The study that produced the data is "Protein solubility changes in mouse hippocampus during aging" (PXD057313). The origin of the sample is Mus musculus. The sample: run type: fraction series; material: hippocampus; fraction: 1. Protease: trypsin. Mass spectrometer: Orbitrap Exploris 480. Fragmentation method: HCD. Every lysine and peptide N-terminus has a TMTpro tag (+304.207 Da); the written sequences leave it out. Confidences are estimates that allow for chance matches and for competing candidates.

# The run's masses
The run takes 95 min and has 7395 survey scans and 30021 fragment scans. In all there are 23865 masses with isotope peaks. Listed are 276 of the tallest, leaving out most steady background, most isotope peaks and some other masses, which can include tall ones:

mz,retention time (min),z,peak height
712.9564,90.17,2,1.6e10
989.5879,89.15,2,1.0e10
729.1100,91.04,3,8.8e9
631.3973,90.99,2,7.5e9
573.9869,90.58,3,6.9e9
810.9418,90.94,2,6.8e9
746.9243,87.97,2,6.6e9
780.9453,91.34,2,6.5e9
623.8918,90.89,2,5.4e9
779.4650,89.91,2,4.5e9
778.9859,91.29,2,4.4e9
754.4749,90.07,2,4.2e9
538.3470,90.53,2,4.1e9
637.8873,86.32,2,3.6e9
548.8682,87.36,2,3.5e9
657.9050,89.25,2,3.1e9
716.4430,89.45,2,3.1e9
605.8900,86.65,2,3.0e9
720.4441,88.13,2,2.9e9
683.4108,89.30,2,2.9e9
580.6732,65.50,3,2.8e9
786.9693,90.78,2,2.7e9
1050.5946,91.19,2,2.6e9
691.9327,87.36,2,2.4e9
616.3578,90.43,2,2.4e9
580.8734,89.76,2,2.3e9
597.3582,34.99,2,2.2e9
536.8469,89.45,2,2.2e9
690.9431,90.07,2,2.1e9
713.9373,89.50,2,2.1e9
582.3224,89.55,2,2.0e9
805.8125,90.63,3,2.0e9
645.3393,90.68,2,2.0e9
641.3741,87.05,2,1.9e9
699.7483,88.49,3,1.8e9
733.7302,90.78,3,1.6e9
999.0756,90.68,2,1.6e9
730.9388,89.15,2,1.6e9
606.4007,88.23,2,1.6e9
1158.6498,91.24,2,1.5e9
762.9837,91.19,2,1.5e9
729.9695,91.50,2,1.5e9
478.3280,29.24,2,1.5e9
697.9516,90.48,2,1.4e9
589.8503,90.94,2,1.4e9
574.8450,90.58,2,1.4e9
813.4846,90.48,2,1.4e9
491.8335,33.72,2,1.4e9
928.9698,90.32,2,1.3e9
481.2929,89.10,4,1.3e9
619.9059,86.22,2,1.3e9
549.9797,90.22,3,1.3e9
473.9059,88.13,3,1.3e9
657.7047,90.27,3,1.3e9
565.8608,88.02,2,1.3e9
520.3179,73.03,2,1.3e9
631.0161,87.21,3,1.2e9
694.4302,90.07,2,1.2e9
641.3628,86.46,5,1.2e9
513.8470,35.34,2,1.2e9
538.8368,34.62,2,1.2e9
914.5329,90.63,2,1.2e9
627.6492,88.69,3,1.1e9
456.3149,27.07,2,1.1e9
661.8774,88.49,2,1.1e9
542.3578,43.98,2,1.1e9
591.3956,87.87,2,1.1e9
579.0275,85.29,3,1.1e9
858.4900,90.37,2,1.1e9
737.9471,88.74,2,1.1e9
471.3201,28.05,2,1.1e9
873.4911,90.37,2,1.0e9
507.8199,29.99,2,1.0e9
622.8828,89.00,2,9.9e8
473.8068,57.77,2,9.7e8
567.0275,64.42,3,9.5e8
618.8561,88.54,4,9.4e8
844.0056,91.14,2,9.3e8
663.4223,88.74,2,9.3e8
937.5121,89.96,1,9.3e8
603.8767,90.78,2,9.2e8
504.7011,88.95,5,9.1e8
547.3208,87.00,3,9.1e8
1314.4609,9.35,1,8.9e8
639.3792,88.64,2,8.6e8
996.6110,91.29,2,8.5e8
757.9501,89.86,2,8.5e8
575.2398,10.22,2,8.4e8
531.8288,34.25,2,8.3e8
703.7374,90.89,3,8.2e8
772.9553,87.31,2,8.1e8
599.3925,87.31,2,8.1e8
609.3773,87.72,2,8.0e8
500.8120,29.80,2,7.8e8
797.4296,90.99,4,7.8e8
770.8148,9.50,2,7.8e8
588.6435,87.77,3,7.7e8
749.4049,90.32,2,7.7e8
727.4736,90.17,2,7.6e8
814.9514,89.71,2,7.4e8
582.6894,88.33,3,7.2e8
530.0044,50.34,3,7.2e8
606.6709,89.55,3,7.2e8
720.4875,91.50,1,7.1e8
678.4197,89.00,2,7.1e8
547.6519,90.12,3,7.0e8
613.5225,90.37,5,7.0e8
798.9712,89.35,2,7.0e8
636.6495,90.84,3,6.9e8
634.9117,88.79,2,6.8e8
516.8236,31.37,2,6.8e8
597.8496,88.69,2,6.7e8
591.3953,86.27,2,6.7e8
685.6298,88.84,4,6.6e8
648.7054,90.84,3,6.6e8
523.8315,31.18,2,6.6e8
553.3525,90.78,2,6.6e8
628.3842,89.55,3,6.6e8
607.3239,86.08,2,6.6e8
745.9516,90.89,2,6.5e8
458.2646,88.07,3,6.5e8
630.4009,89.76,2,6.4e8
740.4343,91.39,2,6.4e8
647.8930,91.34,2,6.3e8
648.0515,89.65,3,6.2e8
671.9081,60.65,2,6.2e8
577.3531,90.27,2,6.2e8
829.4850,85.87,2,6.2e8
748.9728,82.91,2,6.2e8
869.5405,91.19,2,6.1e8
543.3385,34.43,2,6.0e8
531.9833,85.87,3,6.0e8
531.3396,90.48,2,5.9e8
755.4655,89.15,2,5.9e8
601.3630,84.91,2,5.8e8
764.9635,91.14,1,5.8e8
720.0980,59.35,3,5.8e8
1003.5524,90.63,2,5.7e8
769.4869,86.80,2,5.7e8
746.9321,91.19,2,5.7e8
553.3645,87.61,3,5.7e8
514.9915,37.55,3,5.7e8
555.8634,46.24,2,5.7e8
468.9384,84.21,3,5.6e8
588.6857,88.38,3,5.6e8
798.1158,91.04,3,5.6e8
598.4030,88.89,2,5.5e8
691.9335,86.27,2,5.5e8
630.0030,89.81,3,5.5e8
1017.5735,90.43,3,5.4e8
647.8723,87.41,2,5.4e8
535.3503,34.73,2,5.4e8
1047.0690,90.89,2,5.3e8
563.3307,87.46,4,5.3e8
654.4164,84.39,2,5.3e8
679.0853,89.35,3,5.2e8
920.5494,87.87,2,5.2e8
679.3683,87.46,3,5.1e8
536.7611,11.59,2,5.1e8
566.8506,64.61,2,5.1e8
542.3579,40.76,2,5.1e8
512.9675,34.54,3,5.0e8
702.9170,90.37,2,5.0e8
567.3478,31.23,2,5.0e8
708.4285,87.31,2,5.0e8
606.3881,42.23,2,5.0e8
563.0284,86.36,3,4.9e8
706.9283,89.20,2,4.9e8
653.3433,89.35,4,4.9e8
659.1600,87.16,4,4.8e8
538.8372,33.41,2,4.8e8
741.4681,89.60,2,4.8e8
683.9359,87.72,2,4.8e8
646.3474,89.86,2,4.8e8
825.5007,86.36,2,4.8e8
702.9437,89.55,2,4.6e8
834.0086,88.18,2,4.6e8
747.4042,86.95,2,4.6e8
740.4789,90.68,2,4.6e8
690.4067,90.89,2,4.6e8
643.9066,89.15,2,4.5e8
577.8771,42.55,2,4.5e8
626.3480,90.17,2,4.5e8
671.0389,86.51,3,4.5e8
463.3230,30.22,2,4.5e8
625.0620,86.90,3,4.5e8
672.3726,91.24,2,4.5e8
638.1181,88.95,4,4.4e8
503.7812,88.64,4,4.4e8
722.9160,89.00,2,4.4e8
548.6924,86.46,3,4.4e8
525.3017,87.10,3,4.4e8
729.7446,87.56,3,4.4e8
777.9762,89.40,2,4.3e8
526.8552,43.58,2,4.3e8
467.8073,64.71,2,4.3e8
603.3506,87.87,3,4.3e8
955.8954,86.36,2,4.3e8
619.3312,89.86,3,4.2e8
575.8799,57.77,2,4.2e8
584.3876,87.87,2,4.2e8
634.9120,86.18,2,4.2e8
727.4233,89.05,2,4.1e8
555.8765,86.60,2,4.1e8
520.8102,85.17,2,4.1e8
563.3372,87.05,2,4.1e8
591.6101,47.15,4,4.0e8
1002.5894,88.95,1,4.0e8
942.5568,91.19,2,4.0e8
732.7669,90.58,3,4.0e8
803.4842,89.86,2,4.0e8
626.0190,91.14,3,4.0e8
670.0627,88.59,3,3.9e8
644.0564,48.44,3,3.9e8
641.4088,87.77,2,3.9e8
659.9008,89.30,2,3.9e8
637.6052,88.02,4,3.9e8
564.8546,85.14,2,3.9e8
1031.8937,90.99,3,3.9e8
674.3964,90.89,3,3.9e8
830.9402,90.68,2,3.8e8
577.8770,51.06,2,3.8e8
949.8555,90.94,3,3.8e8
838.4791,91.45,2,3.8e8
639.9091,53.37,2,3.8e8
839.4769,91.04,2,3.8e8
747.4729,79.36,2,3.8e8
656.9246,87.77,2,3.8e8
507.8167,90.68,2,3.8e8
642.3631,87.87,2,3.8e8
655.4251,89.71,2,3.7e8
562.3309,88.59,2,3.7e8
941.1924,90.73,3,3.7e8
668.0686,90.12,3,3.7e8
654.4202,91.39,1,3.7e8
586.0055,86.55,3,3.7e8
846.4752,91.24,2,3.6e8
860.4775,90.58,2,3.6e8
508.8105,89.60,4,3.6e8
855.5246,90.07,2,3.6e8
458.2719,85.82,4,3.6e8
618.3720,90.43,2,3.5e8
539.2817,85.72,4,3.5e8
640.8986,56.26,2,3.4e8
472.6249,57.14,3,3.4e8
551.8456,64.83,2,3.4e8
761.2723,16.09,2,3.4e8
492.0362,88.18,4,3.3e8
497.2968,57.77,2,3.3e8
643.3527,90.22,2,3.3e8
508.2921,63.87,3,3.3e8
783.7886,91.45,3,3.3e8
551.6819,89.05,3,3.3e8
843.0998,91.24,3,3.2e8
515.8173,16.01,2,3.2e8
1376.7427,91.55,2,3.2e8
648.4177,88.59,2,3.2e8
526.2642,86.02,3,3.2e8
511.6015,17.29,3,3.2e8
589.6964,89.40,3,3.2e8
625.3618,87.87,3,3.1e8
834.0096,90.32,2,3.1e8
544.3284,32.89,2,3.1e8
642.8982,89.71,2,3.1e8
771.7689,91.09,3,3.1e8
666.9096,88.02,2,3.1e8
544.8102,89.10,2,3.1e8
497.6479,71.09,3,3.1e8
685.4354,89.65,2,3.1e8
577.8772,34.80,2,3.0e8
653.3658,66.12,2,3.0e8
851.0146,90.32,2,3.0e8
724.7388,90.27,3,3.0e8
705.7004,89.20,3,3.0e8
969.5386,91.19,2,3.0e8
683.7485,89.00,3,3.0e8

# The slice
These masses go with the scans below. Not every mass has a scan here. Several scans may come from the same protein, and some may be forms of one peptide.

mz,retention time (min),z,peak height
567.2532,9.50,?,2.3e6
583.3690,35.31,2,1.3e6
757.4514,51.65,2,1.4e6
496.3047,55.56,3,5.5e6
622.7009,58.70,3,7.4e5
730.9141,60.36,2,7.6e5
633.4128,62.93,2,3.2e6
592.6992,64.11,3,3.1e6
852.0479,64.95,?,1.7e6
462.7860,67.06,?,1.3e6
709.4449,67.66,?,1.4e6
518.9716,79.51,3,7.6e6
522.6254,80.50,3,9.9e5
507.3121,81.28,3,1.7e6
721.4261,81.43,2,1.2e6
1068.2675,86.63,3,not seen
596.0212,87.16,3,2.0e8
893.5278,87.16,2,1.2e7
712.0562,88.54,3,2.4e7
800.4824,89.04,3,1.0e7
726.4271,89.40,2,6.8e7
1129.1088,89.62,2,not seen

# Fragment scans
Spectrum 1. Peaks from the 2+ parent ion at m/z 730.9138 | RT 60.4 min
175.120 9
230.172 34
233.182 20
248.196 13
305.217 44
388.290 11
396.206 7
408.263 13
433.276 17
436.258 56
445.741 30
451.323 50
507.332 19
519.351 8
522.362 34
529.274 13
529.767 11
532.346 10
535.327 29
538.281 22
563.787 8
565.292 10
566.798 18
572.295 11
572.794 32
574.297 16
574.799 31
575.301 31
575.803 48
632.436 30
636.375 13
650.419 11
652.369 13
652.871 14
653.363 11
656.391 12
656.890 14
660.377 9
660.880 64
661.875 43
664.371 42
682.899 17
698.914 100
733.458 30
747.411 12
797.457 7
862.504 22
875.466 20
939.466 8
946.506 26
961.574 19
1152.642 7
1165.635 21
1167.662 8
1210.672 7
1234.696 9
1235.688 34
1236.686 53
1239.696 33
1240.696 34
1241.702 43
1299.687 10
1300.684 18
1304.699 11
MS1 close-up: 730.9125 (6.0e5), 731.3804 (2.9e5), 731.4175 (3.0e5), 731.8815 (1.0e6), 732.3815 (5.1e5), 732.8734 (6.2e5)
Identified fragments: p-CH4SO++ at 698.914; b(1)+ at 436.258; y(1)+ at 451.323; whole tag at 305.217; b(3)+ at 664.371; y(2)+ at 522.362; y(4)-CH4SO+ at 733.458; b(2)+ at 535.327; b(6)-CH4SO+ at 946.506; y(5)-CH4SO+ at 862.504; b(5)-CH4SO+ at 875.466; y(6)-CH4SO+ at 961.574; a(2)+ at 507.332; a(1)+ at 408.263; a(3)+ at 636.375; b(4)-CH4SO+ at 747.411; y(3)+ at 650.419; b(5)+ at 939.466; y(4)+ at 797.457
What it could be:
1. MVEM(+15.99)QAK 99%
Source protein: Kinesin-like protein KIF3A (Kif3a, P28741)

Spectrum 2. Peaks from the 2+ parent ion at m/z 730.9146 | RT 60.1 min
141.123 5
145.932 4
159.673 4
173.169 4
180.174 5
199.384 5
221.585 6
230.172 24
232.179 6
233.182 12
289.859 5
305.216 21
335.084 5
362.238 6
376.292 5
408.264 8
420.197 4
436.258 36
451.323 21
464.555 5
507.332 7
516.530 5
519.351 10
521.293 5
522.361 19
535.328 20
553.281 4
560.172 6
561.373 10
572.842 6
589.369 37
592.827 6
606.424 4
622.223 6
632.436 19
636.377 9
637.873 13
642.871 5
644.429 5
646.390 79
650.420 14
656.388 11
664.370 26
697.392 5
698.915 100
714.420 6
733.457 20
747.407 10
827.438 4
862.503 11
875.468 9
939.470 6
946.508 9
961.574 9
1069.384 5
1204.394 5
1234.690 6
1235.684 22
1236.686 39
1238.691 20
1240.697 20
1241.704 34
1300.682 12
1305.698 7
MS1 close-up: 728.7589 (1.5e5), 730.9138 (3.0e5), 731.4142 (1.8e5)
Same precursor as scan 1 and at about the same time. Recurring here: scan 1's b(1)+, b(2)+, b(3)+, b(5)+, y(1)+, y(2)+ and y(3)+.
Identified fragments: p-CH4SO++ at 698.915; b(1)+ at 436.258; b(3)+ at 664.370; y(1)+ at 451.323; whole tag at 305.216; b(2)+ at 535.328; y(4)-CH4SO+ at 733.457; y(2)+ at 522.361; y(3)+ at 650.420; y(5)-CH4SO+ at 862.503; b(4)-CH4SO+ at 747.407; b(5)-CH4SO+ at 875.468; a(3)+ at 636.377; b(6)-CH4SO+ at 946.508; y(6)-CH4SO+ at 961.574; a(1)+ at 408.264; a(2)+ at 507.332; b(5)+ at 939.470
What it could be:
1. MVEM(+15.99)QAK 99%
Source protein: Kinesin-like protein KIF3A (Kif3a, P28741)

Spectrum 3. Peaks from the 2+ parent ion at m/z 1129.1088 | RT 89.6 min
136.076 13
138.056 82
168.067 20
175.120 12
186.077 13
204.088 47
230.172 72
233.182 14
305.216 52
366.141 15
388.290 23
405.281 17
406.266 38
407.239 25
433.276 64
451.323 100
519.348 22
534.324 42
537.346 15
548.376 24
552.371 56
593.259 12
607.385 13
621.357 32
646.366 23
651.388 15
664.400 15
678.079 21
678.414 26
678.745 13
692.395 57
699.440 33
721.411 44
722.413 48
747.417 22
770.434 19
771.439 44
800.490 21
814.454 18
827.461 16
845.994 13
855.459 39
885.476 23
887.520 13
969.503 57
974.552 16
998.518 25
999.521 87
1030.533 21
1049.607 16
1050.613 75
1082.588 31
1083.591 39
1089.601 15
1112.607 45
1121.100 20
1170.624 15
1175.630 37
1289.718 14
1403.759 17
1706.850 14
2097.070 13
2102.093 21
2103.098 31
Identified fragments: y(1)+ at 451.323; b(1)+ at 433.276; b(4)+ at 692.395; b(6)+ at 969.503; y(2)+ at 552.371; whole tag at 305.216; b(2)+ at 534.324; b(7)+ isotope at 1083.591; b(5)+ at 855.459; y(8)+ at 1175.630; y(3)+ at 699.440; b(3)+ at 621.357; b(7)+ at 1082.588; y(4)+ at 800.490; a(1)+ at 405.281; y(6)+ at 974.552; a(5)+ at 827.461; a(4)+ at 664.400; y(5)+ at 887.520; imm(Y) at 136.076
What it could be:
1. QTSAYNISNSSTFTK 99%
Source protein: Plexin-A1 (Plxna1, P70206)

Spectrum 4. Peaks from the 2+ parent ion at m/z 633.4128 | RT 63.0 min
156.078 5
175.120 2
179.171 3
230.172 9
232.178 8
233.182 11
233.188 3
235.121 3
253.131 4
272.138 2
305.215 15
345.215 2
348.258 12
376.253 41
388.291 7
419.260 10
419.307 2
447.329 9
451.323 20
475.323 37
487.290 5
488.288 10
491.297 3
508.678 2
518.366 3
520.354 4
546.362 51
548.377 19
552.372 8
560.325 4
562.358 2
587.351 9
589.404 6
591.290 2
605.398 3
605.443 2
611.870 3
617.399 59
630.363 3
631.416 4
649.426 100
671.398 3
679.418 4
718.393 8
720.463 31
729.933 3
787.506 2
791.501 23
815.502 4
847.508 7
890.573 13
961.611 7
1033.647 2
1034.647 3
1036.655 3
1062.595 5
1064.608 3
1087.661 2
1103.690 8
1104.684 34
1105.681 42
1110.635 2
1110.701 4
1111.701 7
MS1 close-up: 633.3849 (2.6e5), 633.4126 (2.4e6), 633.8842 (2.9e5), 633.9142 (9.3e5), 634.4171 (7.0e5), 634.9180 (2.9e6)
Identified fragments: y(3)+ at 649.426; b(4)+ at 617.399; b(3)+ at 546.362; b(1)+ at 376.253; b(2)+ at 475.323; y(4)+ at 720.463; y(5)+ at 791.501; y(1)+ at 451.323; whole tag at 305.215; y(6)+ at 890.573; a(1)+ at 348.258; a(2)+ at 447.329; y(2)+ at 552.372; a(4)+ at 589.404; b(6)+ at 815.502; y(3)-H2O+ at 631.416; a(3)+ at 518.366; a(6)+ at 787.506
What it could be:
1. AVAAPTK 99%
Source protein: Treacle protein (Tcof1, O08784)

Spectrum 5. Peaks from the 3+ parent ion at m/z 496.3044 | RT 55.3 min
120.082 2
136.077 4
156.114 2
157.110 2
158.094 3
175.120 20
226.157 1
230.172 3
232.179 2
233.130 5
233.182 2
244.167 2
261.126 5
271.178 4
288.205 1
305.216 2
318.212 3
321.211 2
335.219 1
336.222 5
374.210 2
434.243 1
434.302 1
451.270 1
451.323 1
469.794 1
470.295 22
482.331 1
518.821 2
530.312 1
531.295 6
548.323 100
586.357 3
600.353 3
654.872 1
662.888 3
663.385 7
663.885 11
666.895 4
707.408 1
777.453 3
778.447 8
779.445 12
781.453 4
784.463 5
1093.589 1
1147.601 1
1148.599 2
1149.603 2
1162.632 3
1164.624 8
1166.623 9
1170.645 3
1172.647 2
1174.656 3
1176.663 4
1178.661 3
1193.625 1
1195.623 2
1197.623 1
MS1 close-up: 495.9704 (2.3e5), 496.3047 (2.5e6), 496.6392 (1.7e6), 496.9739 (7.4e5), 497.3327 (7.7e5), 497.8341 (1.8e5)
Identified fragments: y(4)+ at 548.323; b(3)++ at 470.295; y(1)+ at 175.120; y(4)-NH3+ at 531.295; int. PY-CO at 233.130; int. PY at 261.126; y(2)-NH3+ at 271.178; imm(Y) at 136.077; b(5)++ at 600.353; y(1)-NH3+ at 158.094; whole tag at 305.216; int. PYL at 374.210; b(4)++ at 518.821; y(1)-H2O+ at 157.110; y(2)+ at 288.205; y(4)-H2O+ at 530.312; y(3)-NH3+ at 434.243; y(3)+ at 451.270
What it could be:
1. KSDPYLR 95%
Source protein: Cytospin-B (Specc1, Q5SXY1)

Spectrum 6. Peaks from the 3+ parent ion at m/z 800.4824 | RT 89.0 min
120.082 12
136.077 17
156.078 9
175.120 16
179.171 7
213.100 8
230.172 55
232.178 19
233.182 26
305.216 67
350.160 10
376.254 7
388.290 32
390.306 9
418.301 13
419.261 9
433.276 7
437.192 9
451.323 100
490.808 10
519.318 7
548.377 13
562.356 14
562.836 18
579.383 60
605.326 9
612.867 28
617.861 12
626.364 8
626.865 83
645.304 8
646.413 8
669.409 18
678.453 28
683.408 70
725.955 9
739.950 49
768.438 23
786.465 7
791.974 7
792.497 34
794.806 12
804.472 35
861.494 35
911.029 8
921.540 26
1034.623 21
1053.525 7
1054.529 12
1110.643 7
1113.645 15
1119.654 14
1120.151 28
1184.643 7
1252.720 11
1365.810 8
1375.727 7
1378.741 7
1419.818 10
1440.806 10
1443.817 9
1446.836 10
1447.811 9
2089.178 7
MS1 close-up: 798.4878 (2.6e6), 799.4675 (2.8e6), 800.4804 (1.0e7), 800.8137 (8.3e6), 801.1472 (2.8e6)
Identified fragments: y(1)+ at 451.323; b(6)++ at 626.865; b(7)++ at 683.408; whole tag at 305.216; y(2)+ at 579.383; b(8)++ at 739.950; b(9)++ at 804.472; b(10)++ at 861.494; y(4)+ at 792.497; y(3)+ at 678.453; y(5)+ at 921.540; y(6)+ at 1034.623; b(5)++ at 562.836; y(2)-NH3+ at 562.356; p-NH3+++ at 794.806; b(6)-H2O++ at 617.861; b(6)+ at 1252.720; y(10)+ at 1419.818; b(3)++ at 490.808; b(1)+ at 419.261; b(7)+ at 1365.810; b(11)++ at 911.029; b(4)++ at 519.318
What it could be:
1. NKEGSQLLENVQK 99%
Source protein: Nuclear receptor coactivator 7 (Ncoa7, Q6DFV7)

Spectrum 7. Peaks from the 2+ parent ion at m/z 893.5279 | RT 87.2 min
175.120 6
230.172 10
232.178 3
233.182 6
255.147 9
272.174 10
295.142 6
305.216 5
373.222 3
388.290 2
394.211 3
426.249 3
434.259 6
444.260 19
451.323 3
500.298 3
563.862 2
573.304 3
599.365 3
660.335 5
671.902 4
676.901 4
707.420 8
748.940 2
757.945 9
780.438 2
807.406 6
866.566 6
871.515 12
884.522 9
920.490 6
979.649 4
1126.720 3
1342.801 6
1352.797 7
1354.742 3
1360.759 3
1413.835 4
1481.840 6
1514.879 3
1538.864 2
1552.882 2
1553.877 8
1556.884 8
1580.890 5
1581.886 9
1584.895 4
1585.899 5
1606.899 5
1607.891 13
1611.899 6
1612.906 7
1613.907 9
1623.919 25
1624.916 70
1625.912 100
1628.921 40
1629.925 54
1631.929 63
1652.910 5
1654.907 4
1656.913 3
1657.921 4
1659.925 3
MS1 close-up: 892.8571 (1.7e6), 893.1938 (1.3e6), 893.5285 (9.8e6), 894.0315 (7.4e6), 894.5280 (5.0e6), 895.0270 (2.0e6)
Identified fragments: y(4)+ at 444.260; y(2)+ at 272.174; y(2)-NH3+ at 255.147; p-H2O++ at 884.522; b(8)++ at 757.945; b(7)++ at 707.420; y(9)+ at 1352.797; y(1)+ at 175.120; b(1)+ at 434.259; b(6)+ at 1342.801; b(2)+ at 866.566; y(7)+ at 807.406; y(8)+ at 920.490; whole tag at 305.216; y(6)+ at 660.335; b(3)+ at 979.649; b(6)++ at 671.902; b(7)+ at 1413.835; y(9)++ at 676.901; b(8)+ at 1514.879; y(3)+ at 373.222; y(4)-H2O+ at 426.249; b(4)+ at 1126.720; y(5)+ at 573.304; b(8)-H2O++ at 748.940
What it could be:
1. EKIFSEATPR 99%
Source protein: NAD-dependent protein deacetylase sirtuin-2 (Sirt2, Q8VDQ8)

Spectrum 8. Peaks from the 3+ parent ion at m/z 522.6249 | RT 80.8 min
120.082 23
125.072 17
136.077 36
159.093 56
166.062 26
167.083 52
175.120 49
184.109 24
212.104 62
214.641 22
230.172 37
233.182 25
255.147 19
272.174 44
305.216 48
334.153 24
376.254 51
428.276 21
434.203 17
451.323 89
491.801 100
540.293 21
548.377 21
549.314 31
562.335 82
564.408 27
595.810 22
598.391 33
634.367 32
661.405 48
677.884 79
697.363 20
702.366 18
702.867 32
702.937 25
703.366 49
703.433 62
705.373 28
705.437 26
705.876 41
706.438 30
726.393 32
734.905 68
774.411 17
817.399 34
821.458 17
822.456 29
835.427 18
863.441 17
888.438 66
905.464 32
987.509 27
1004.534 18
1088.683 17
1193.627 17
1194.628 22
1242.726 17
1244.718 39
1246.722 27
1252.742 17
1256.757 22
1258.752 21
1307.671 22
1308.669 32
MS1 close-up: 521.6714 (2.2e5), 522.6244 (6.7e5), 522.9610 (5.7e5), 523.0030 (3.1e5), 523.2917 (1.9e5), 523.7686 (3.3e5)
Identified fragments: b(2)+ at 562.335; y(7)-NH3+ at 888.438; imm(W) at 159.093; b(1)+ at 376.254; y(1)+ at 175.120; whole tag at 305.216; b(3)+ at 661.405; y(2)+ at 272.174; imm(Y) at 136.077; y(6)-NH3+ at 817.399; y(7)+ at 905.464; y(8)-NH3+ at 987.509; y(9)++ at 595.810; y(3)++ at 214.641; y(4)-NH3+ at 540.293; y(3)+ at 428.276; y(2)-NH3+ at 255.147; y(8)+ at 1004.534
What it could be:
1. AWVANYERPR 99%
Source protein: Cryptochrome-2 (Cry2, Q9R194)

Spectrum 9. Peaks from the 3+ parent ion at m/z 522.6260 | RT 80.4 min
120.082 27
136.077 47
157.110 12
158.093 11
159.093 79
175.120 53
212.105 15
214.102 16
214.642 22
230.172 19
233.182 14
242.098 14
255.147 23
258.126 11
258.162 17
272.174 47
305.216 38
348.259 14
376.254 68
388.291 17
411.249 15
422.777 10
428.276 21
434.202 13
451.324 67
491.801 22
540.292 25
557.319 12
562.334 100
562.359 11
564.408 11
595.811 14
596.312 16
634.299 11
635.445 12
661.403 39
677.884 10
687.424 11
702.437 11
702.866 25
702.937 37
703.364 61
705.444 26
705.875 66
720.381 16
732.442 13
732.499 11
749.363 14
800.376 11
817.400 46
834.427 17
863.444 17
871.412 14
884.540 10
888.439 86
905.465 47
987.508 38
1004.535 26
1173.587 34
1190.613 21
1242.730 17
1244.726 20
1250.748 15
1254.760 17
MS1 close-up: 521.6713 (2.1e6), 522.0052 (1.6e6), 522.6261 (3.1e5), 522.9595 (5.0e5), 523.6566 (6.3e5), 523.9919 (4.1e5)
The same precursor as scan 8 and at about the same time. The peaks in common include that scan's b(3)+, y(1)+, y(2)+, y(3)+, y(3)++, y(7)+, y(8)+ and y(9)++.
Identified fragments: b(2)+ at 562.334; y(7)-NH3+ at 888.439; imm(W) at 159.093; b(1)+ at 376.254; y(5)-NH3+ at 703.364; y(1)+ at 175.120; y(7)+ at 905.465; y(2)+ at 272.174; imm(Y) at 136.077; y(6)-NH3+ at 817.400; b(3)+ at 661.403; whole tag at 305.216; y(8)-NH3+ at 987.508; y(9)-NH3+ at 1173.587; y(8)+ at 1004.535; y(4)-NH3+ at 540.292; y(2)-NH3+ at 255.147; y(3)++ at 214.642; y(3)+ at 428.276; y(9)+ at 1190.613; y(6)+ at 834.427; y(5)+ at 720.381; y(9)++ isotope at 596.312; y(3)-NH3+ at 411.249; a(1)+ at 348.259; y(9)++ at 595.811; b(4)+ at 732.442; y(1)-H2O+ at 157.110; y(4)+ at 557.319; y(1)-NH3+ at 158.093
What it could be:
1. AWVANYERPR 99%
Source protein: Cryptochrome-2 (Cry2, Q9R194)

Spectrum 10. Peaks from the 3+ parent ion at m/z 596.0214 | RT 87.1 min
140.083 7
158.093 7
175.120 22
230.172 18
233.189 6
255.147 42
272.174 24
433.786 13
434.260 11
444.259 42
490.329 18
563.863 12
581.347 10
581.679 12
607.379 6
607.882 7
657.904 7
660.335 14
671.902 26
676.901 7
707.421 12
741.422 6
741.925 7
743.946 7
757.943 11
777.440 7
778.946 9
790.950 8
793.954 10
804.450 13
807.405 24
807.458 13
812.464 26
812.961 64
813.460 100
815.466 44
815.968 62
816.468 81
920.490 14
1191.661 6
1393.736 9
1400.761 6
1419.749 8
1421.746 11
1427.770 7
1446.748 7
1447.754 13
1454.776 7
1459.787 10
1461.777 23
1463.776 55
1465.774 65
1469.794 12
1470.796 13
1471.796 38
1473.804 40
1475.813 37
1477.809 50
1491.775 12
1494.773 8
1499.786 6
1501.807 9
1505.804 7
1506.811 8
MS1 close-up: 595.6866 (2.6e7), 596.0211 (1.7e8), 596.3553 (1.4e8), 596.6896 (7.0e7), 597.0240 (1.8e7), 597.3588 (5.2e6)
The same neutral mass as scan 7, at another charge and at about the same time. Shared peaks include that scan's b(8)++, y(1)+, y(2)+, y(4)+, y(6)+, y(7)+, y(8)+ and y(9)++.
Identified fragments: y(2)-NH3+ at 255.147; y(4)+ at 444.259; b(6)++ at 671.902; y(2)+ at 272.174; y(7)+ at 807.405; y(1)+ at 175.120; b(3)++ at 490.329; y(6)+ at 660.335; y(8)+ at 920.490; b(2)++ at 433.786; b(7)++ at 707.421; b(4)++ at 563.863; b(8)++ at 757.943; b(1)+ at 434.260; b(5)++ isotope at 607.882; y(1)-NH3+ at 158.093; y(9)++ at 676.901; b(5)++ at 607.379
What it could be:
1. EKIFSEATPR 99%
Source protein: NAD-dependent protein deacetylase sirtuin-2 (Sirt2, Q8VDQ8)

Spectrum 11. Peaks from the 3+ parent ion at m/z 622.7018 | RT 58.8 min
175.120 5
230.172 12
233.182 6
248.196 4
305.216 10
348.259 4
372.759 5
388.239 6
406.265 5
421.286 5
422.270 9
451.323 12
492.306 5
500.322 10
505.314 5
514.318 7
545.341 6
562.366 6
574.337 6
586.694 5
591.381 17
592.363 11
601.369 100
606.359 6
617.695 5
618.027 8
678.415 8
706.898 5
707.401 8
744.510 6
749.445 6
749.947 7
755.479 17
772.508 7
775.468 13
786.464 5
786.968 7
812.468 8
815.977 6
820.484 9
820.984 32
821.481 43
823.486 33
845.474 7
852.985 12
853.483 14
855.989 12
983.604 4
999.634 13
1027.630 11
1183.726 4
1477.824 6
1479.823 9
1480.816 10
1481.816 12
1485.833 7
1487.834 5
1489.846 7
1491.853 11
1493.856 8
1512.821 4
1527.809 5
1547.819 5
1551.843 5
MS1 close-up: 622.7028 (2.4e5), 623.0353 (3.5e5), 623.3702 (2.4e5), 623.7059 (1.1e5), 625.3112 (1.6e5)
Identified fragments: p-CH4SO+++ at 601.369; y(3)-CH4SO+ at 591.381; b(4)-NH3+ at 755.479; a(7)+ at 999.634; y(5)-CH4SO+ at 775.468; y(1)+ at 451.323; b(7)+ at 1027.630; whole tag at 305.216; y(4)-CH4SO+ at 678.415; b(7)++ at 514.318; b(4)+ at 772.508; b(2)+ at 562.366; b(9)++ at 606.359; a(4)+ at 744.510; b(2)-NH3+ at 545.341; b(7)-H2O++ at 505.314; b(1)+ at 406.265
What it could be:
1. TRPLPGTPSGM(+15.99)K 90%
Source protein: Cytospin-B (Specc1, Q5SXY1)

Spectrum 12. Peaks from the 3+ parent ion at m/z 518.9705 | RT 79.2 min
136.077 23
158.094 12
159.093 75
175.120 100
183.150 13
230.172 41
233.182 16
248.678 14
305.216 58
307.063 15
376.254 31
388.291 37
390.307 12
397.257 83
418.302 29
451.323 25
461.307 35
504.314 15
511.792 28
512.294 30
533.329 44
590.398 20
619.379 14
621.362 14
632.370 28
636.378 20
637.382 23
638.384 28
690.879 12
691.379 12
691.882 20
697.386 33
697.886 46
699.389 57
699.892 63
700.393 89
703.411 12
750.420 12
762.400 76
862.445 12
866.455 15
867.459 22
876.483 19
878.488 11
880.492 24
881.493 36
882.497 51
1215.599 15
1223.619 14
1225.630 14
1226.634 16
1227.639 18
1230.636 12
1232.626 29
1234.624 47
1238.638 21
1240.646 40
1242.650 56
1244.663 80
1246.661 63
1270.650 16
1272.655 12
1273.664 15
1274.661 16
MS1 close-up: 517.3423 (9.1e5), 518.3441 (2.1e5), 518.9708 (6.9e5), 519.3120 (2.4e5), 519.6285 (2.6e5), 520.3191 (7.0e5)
Identified fragments: y(1)+ at 175.120; y(3)++ at 397.257; b(4)+ at 762.400; imm(W) at 159.093; whole tag at 305.216; b(2)+ at 533.329; y(5)++ isotope at 512.294; b(1)+ at 418.302; y(5)++ at 511.792; y(2)-NH3+ at 590.398; a(3)+ at 619.379; a(1)+ at 390.307; y(1)-NH3+ at 158.094
What it could be:
1. IDNDWKR 90%
Source protein: Plexin-A1 (Plxna1, P70206)

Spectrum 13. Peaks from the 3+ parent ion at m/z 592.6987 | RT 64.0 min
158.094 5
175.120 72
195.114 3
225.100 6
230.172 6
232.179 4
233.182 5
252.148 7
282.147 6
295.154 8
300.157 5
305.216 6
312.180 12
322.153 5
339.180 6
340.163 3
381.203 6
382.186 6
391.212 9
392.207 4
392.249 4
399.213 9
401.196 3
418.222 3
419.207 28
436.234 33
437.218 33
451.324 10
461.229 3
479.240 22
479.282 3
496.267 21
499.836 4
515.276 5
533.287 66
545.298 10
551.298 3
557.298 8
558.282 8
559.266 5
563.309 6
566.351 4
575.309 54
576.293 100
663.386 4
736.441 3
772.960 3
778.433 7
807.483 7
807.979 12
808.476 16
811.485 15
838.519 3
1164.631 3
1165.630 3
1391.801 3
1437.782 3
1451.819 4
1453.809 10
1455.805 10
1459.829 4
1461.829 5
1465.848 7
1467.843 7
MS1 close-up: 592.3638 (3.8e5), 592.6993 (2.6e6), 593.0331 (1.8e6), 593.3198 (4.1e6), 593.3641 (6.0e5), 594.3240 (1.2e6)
Identified fragments: y(1)+ at 451.324; b(5)+ at 778.433; whole tag at 305.216; y(2)+ at 566.351; y(3)++ at 499.836; b(1)+ at 392.249; b(7)++ at 663.386; b(2)+ at 479.282
What it could be:
1. SSLADKDK 90%
Source protein: Syntabulin (Sybu, Q8BHS8)

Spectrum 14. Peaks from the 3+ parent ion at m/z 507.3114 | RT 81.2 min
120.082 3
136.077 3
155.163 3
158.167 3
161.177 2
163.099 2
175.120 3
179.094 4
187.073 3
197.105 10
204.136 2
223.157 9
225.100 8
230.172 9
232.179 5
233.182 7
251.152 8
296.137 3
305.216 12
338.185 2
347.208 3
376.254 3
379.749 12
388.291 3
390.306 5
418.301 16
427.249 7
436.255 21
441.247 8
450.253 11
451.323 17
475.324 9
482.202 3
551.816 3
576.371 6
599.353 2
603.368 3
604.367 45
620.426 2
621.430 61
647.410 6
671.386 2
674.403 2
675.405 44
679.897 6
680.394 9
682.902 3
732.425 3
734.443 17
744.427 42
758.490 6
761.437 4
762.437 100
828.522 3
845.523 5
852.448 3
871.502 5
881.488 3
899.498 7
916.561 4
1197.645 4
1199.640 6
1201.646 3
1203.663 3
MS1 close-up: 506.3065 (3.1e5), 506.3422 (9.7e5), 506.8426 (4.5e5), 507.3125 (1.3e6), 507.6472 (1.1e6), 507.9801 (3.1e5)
Identified fragments: b(5)+ at 762.437; y(3)+ at 621.430; b(3)+ at 604.367; b(4)+ at 675.405; b(5)-H2O+ at 744.427; a(5)+ at 734.443; y(1)+ at 451.323; b(1)+ at 418.301; y(4)++ at 379.749; whole tag at 305.216; b(6)++ at 450.253; int. SH-CO at 197.105; b(2)+ at 475.324; int. HL-CO at 223.157; int. SH at 225.100; b(6)-H2O++ at 441.247; int. HL at 251.152; b(6)+ at 899.498; a(3)+ at 576.371; a(4)+ at 647.410; y(4)+ at 758.490; a(6)+ at 871.502; a(1)+ at 390.306; y(5)+ at 845.523; y(6)+ at 916.561; y(8)++ at 551.816; b(6)-H2O+ at 881.488; int. ASH at 296.137; int. GE at 187.073; int. SHL at 338.185
What it could be:
1. LGEASHLGK 99%
Source protein: Zinc finger protein 609 (Znf609, Q8BZ47)

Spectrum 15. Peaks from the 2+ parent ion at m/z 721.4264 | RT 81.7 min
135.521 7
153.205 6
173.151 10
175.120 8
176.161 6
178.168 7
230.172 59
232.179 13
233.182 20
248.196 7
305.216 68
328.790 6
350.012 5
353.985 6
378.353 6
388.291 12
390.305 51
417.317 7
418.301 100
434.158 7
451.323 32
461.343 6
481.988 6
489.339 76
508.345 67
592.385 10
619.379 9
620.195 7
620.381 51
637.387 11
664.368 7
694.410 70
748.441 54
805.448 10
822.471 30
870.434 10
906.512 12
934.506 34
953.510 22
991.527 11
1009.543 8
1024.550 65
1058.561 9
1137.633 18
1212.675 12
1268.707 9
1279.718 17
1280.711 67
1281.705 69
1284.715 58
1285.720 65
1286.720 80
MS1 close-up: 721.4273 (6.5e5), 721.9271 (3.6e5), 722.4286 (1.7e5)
Identified fragments: b(1)+ at 418.301; b(2)+ at 489.339; y(4)+ at 694.410; whole tag at 305.216; y(2)+ at 508.345; y(7)+ at 1024.550; b(4)+ at 748.441; a(1)+ at 390.305; b(3)+ at 620.381; b(6)+ at 934.506; y(1)+ at 451.323; y(5)+ at 822.471; y(6)+ at 953.510; a(6)+ at 906.512; b(7)+ at 991.527; y(3)+ at 637.387; a(3)+ at 592.385; y(3)-H2O+ at 619.379; a(2)+ at 461.343
What it could be:
1. IAMQGEGK 99%
Source protein: OTU domain-containing protein 7B (Otud7b, B2RUR8)

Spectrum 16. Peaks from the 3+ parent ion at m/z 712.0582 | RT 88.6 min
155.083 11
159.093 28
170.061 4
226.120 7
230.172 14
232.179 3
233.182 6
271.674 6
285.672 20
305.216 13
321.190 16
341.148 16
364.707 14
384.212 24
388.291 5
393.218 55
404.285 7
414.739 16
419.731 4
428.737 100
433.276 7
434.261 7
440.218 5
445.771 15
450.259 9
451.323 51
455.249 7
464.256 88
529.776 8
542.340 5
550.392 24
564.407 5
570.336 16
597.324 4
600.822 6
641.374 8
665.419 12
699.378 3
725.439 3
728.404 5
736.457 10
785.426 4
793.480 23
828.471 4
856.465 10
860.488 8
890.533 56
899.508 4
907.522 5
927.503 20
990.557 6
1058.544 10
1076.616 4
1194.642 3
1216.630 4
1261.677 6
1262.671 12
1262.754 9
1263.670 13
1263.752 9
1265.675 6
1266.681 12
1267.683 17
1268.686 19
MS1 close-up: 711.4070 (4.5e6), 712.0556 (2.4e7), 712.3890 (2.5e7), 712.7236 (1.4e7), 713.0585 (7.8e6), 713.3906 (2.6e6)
Identified fragments: b(7)++ at 428.737; b(8)++ at 464.256; y(6)+ at 890.533; b(6)++ at 393.218; y(1)+ at 451.323; imm(W) at 159.093; y(2)+ at 550.392; b(6)-H2O++ at 384.212; y(5)+ at 793.480; b(8)+ at 927.503; b(3)++ at 285.672; b(4)++ at 321.190; b(3)+ at 570.336; int. PGAD at 341.148; y(6)++ at 445.771; b(5)++ at 364.707; whole tag at 305.216; y(3)+ at 665.419; int. PG at 155.083; y(4)+ at 736.457; b(7)+ at 856.465; b(9)+ at 1058.544; b(4)+ at 641.374; b(9)++ at 529.776; b(2)+ at 433.276; b(8)-H2O++ at 455.249; int. PGA at 226.120; y(9)-NH3+ at 1261.677; int. PGADV at 440.218; b(5)+ at 728.404; a(3)+ at 542.340; b(7)-H2O++ at 419.731; b(6)+ at 785.426; a(7)+ at 828.471; y(7)+ at 1076.616; a(8)+ at 899.508
What it could be:
1. AGHASGAAMWPGADVK 99%
Source protein: Ectonucleotide pyrophosphatase/phosphodiesterase family member 5 (Enpp5, Q9EQG7)

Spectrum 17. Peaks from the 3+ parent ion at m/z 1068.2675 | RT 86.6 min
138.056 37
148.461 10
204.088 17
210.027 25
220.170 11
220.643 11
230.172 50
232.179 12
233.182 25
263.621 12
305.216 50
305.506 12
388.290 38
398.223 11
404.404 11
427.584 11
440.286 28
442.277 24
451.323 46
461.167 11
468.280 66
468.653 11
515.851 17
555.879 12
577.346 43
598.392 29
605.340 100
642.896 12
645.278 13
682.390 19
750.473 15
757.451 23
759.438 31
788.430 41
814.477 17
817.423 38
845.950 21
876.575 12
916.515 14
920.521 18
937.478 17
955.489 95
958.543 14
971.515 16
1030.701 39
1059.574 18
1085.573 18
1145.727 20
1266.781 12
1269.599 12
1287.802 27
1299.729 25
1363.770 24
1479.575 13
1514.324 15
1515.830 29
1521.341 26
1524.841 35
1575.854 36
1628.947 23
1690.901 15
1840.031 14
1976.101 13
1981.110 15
Identified fragments: b(2)+ at 605.340; b(1)+ at 468.280; whole tag at 305.216; y(1)+ at 451.323; a(2)+ at 577.346; b(8)++ at 788.430; y(3)+ at 1030.701; b(4)+ at 817.423; b(8)+ at 1575.854; int. PDKN at 759.438; y(2)+ at 598.392; a(1)+ at 440.286; y(6)+ at 1287.802; y(15)++ at 1299.729; b(6)+ at 1363.770; y(8)++ at 757.451; y(4)+ at 1145.727; b(6)++ at 682.390; y(11)++ at 920.521; y(9)++ at 814.477; y(3)++ at 515.851; int. PDKNPD at 971.515; y(11)+ at 1840.031; int. PEAADK at 916.515
What it could be:
1. YHPDKNPDNPEAADKFK 99%
Source protein: DnaJ homolog subfamily C member 5 (Dnajc5, P60904)

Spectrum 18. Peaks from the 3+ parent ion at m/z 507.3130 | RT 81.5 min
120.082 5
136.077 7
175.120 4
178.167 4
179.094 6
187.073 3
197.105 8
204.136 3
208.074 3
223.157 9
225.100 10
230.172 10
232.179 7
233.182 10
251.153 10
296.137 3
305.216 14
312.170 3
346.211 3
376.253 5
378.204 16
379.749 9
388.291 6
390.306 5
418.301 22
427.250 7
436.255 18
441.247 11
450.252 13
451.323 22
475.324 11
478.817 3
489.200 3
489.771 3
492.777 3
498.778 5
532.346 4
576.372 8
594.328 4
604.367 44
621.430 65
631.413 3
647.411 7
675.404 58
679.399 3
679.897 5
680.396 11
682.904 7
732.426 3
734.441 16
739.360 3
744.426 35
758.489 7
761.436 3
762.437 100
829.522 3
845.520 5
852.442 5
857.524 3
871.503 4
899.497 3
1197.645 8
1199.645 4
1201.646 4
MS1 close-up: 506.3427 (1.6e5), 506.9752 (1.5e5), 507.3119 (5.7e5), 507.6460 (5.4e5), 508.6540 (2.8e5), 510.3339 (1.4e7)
The same precursor as scan 14 and at about the same time. The peaks in common include that scan's b(5)+, b(6)+, b(6)++, y(1)+, y(3)+, y(4)+, y(4)++ and y(5)+.
Identified fragments: b(5)+ at 762.437; y(3)+ at 621.430; b(4)+ at 675.404; b(3)+ at 604.367; b(5)-H2O+ at 744.426; b(1)+ at 418.301; y(1)+ at 451.323; a(5)+ at 734.441; whole tag at 305.216; b(6)++ at 450.252; b(6)-H2O++ at 441.247; b(2)+ at 475.324; int. HL at 251.153; int. SH at 225.100; int. HL-CO at 223.157; y(4)++ at 379.749; a(3)+ at 576.372; int. SH-CO at 197.105; a(4)+ at 647.411; y(4)+ at 758.489; a(1)+ at 390.306; y(5)+ at 845.520; a(6)+ at 871.503; b(6)+ at 899.497; int. ASH at 296.137; int. GE at 187.073
What it could be:
1. LGEASHLGK 99%
Source protein: Zinc finger protein 609 (Znf609, Q8BZ47)

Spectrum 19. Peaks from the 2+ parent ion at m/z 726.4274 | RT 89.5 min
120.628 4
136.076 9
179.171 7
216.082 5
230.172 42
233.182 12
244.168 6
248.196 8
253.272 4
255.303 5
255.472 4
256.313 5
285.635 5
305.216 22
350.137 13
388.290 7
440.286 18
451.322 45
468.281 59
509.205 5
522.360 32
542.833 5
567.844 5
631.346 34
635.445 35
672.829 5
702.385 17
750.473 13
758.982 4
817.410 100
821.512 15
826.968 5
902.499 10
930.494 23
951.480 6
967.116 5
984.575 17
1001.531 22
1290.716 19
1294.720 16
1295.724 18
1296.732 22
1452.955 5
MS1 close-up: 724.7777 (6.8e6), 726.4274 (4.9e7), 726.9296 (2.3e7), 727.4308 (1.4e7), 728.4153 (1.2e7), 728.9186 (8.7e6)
Identified fragments: b(4)+ at 817.410; b(1)+ at 468.281; y(1)+ at 451.322; y(3)+ at 635.445; b(2)+ at 631.346; y(2)+ at 522.360; b(5)+ at 930.494; whole tag at 305.216; b(6)+ at 1001.531; a(1)+ at 440.286; b(3)+ at 702.385; y(6)+ at 984.575; y(5)+ at 821.512; int. YAD at 350.137; y(4)+ at 750.473; a(5)+ at 902.499; imm(Y) at 136.076
What it could be:
1. YYADIAK 99%
Source protein: Plexin-A1 (Plxna1, P70206) (or a close relative)

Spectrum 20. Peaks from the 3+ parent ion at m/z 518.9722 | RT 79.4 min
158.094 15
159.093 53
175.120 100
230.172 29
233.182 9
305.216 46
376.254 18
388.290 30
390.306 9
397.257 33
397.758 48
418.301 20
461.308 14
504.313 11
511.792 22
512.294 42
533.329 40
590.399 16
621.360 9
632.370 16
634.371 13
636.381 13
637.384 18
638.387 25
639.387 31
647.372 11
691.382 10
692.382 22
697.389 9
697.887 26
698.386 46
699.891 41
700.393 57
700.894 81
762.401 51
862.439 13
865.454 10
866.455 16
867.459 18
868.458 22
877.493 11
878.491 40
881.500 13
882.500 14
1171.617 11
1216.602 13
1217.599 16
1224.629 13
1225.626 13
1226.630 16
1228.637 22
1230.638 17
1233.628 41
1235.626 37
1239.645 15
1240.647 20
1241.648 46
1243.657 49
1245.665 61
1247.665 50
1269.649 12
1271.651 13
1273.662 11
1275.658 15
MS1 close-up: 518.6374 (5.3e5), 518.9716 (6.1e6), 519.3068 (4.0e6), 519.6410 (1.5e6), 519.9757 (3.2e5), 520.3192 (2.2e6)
The same precursor as scan 12 and at about the same time. Recurring here: scan 12's b(1)+, b(2)+, b(4)+, y(1)+, y(3)++ and y(5)++.
Identified fragments: y(1)+ at 175.120; imm(W) at 159.093; b(4)+ at 762.401; whole tag at 305.216; b(2)+ at 533.329; y(3)++ at 397.257; y(5)++ at 511.792; b(1)+ at 418.301; y(2)-NH3+ at 590.399; y(1)-NH3+ at 158.094; b(3)+ at 647.372; a(1)+ at 390.306
What it could be:
1. IDNDWKR 90%
Source protein: Plexin-A1 (Plxna1, P70206)

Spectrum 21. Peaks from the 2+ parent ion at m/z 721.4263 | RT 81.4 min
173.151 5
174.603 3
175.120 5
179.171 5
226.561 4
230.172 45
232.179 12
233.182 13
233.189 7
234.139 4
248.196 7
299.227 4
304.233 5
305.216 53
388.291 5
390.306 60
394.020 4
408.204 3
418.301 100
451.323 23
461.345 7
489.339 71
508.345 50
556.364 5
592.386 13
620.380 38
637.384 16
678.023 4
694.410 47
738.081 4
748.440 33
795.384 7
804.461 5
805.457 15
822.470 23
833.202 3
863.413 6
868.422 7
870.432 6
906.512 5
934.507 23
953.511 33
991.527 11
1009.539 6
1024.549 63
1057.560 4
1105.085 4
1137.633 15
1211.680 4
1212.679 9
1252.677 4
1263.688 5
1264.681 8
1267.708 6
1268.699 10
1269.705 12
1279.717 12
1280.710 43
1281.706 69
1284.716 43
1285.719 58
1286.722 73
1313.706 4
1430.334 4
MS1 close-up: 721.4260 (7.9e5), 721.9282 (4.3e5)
The same precursor as scan 15 and at about the same time. Shared peaks include that scan's b(7)+, y(1)+, y(2)+, y(3)+, y(4)+, y(5)+, y(6)+ and y(7)+.
Identified fragments: b(1)+ at 418.301; b(2)+ at 489.339; y(7)+ at 1024.549; a(1)+ at 390.306; whole tag at 305.216; y(2)+ at 508.345; y(4)+ at 694.410; b(3)+ at 620.380; y(6)+ at 953.511; b(4)+ at 748.440; b(6)+ at 934.507; y(5)+ at 822.470; y(1)+ at 451.323; y(3)+ at 637.384; b(5)+ at 805.457; a(3)+ at 592.386; b(7)+ at 991.527; a(2)+ at 461.345; y(5)-H2O+ at 804.461; a(6)+ at 906.512
What it could be:
1. IAMQGEGK 99%
Source protein: OTU domain-containing protein 7B (Otud7b, B2RUR8)

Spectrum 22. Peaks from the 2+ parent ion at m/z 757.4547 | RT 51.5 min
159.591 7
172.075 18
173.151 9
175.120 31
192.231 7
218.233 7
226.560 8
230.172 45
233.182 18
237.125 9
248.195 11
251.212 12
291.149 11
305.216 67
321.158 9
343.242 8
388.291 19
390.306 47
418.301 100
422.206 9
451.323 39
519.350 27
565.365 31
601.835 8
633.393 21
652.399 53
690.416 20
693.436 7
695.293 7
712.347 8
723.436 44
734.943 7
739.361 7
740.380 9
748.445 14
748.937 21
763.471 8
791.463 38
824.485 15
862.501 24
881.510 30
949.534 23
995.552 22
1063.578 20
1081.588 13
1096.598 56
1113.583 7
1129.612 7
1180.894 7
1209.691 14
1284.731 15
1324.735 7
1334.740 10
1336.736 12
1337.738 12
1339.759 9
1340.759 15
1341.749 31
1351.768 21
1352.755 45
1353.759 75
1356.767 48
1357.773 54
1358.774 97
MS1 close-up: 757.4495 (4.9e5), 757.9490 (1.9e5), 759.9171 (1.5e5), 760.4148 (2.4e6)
Identified fragments: b(1)+ at 418.301; whole tag at 305.216; y(8)+ at 1096.598; y(3)+ at 652.399; a(1)+ at 390.306; y(4)+ at 723.436; y(1)+ at 451.323; b(5)+ at 791.463; y(2)+ at 565.365; y(6)+ at 881.510; b(2)+ at 519.350; b(6)+ at 862.501; b(7)+ at 949.534; y(7)+ at 995.552; p-NH3++ at 748.937; b(3)+ at 633.393; b(8)+ at 1063.578; b(4)+ at 690.416; int. NG at 172.075; y(5)+ at 824.485; p-H2O++ at 748.445; a(5)+ at 763.471
What it could be:
1. ITNGTASNK 90%
Source protein: BTB/POZ domain-containing protein 8 (Btbd8, D3YUB6)

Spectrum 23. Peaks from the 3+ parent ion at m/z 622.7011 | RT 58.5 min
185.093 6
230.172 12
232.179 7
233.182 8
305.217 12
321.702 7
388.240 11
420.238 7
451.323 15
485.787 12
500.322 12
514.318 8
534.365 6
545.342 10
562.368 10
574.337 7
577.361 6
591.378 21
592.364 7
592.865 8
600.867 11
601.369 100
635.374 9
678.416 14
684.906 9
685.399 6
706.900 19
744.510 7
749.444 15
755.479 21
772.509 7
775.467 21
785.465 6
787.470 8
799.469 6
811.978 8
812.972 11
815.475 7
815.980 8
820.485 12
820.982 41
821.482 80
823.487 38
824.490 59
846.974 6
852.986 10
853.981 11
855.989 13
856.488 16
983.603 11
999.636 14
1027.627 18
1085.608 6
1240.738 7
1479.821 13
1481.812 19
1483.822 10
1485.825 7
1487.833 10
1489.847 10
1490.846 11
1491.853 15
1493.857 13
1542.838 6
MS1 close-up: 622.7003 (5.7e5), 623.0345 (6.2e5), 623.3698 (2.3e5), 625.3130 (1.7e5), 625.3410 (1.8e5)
The same precursor as scan 11 and at about the same time. Recurring here: that scan's b(2)+, b(4)+, b(7)+, b(7)++ and y(1)+.
Identified fragments: p-CH4SO+++ at 601.369; y(5)-CH4SO+ at 775.467; b(4)-NH3+ at 755.479; y(3)-CH4SO+ at 591.378; b(7)+ at 1027.627; y(1)+ at 451.323; a(7)+ at 999.636; y(4)-CH4SO+ at 678.416; whole tag at 305.217; y(5)-CH4SO++ at 388.240; b(2)-NH3+ at 545.342; b(2)+ at 562.368; b(7)++ at 514.318; y(5)++ at 420.238; y(10)-CH4SO+ at 1240.738; b(3)-NH3++ at 321.702; b(4)+ at 772.509; a(4)+ at 744.510
What it could be:
1. TRPLPGTPSGM(+15.99)K 90%
Source protein: Cytospin-B (Specc1, Q5SXY1)

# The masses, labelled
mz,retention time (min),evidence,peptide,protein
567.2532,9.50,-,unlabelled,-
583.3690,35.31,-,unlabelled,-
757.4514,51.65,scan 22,ITNGTASNK,Btbd8
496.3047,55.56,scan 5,KSDPYLR,Specc1
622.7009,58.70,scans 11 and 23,TRPLPGTPSGM(+15.99)K,Specc1
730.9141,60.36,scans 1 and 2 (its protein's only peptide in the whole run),MVEM(+15.99)QAK,Kif3a (rests on one peptide)
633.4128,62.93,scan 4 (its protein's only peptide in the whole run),AVAAPTK,Tcof1 (rests on one peptide)
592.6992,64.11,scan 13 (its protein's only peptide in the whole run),SSLADKDK,Sybu (rests on one peptide)
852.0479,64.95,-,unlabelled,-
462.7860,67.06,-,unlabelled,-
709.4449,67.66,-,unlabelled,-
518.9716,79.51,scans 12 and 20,IDNDWKR,Plxna1
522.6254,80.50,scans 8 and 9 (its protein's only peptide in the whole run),AWVANYERPR,Cry2 (rests on one peptide)
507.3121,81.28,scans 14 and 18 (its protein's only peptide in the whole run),LGEASHLGK,Znf609 (rests on one peptide)
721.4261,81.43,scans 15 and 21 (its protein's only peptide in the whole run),IAMQGEGK,Otud7b (rests on one peptide)
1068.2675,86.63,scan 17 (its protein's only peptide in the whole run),YHPDKNPDNPEAADKFK,Dnajc5 (rests on one peptide)
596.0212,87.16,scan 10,EKIFSEATPR,Sirt2
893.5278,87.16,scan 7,EKIFSEATPR,Sirt2
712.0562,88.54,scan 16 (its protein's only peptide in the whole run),AGHASGAAMWPGADVK,Enpp5 (rests on one peptide)
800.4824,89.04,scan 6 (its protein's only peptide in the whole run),NKEGSQLLENVQK,Ncoa7 (rests on one peptide)
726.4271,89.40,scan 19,YYADIAK,Plxna1 (or a close relative)
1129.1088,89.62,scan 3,QTSAYNISNSSTFTK,Plxna1

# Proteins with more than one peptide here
- Scans 3, 12, 19 and 20: 3 peptides of Plexin-A1 (Plxna1, P70206). These scans cover residues 1575-1581, 1602-1616 and 1814-1820 of its 1894 residues. 1 of the peptides could also come from a close relative.
- Scans 5, 11 and 23: 2 peptides of Cytospin-B (Specc1, Q5SXY1). These scans cover residues 22-33 and 904-910 of its 1067 residues.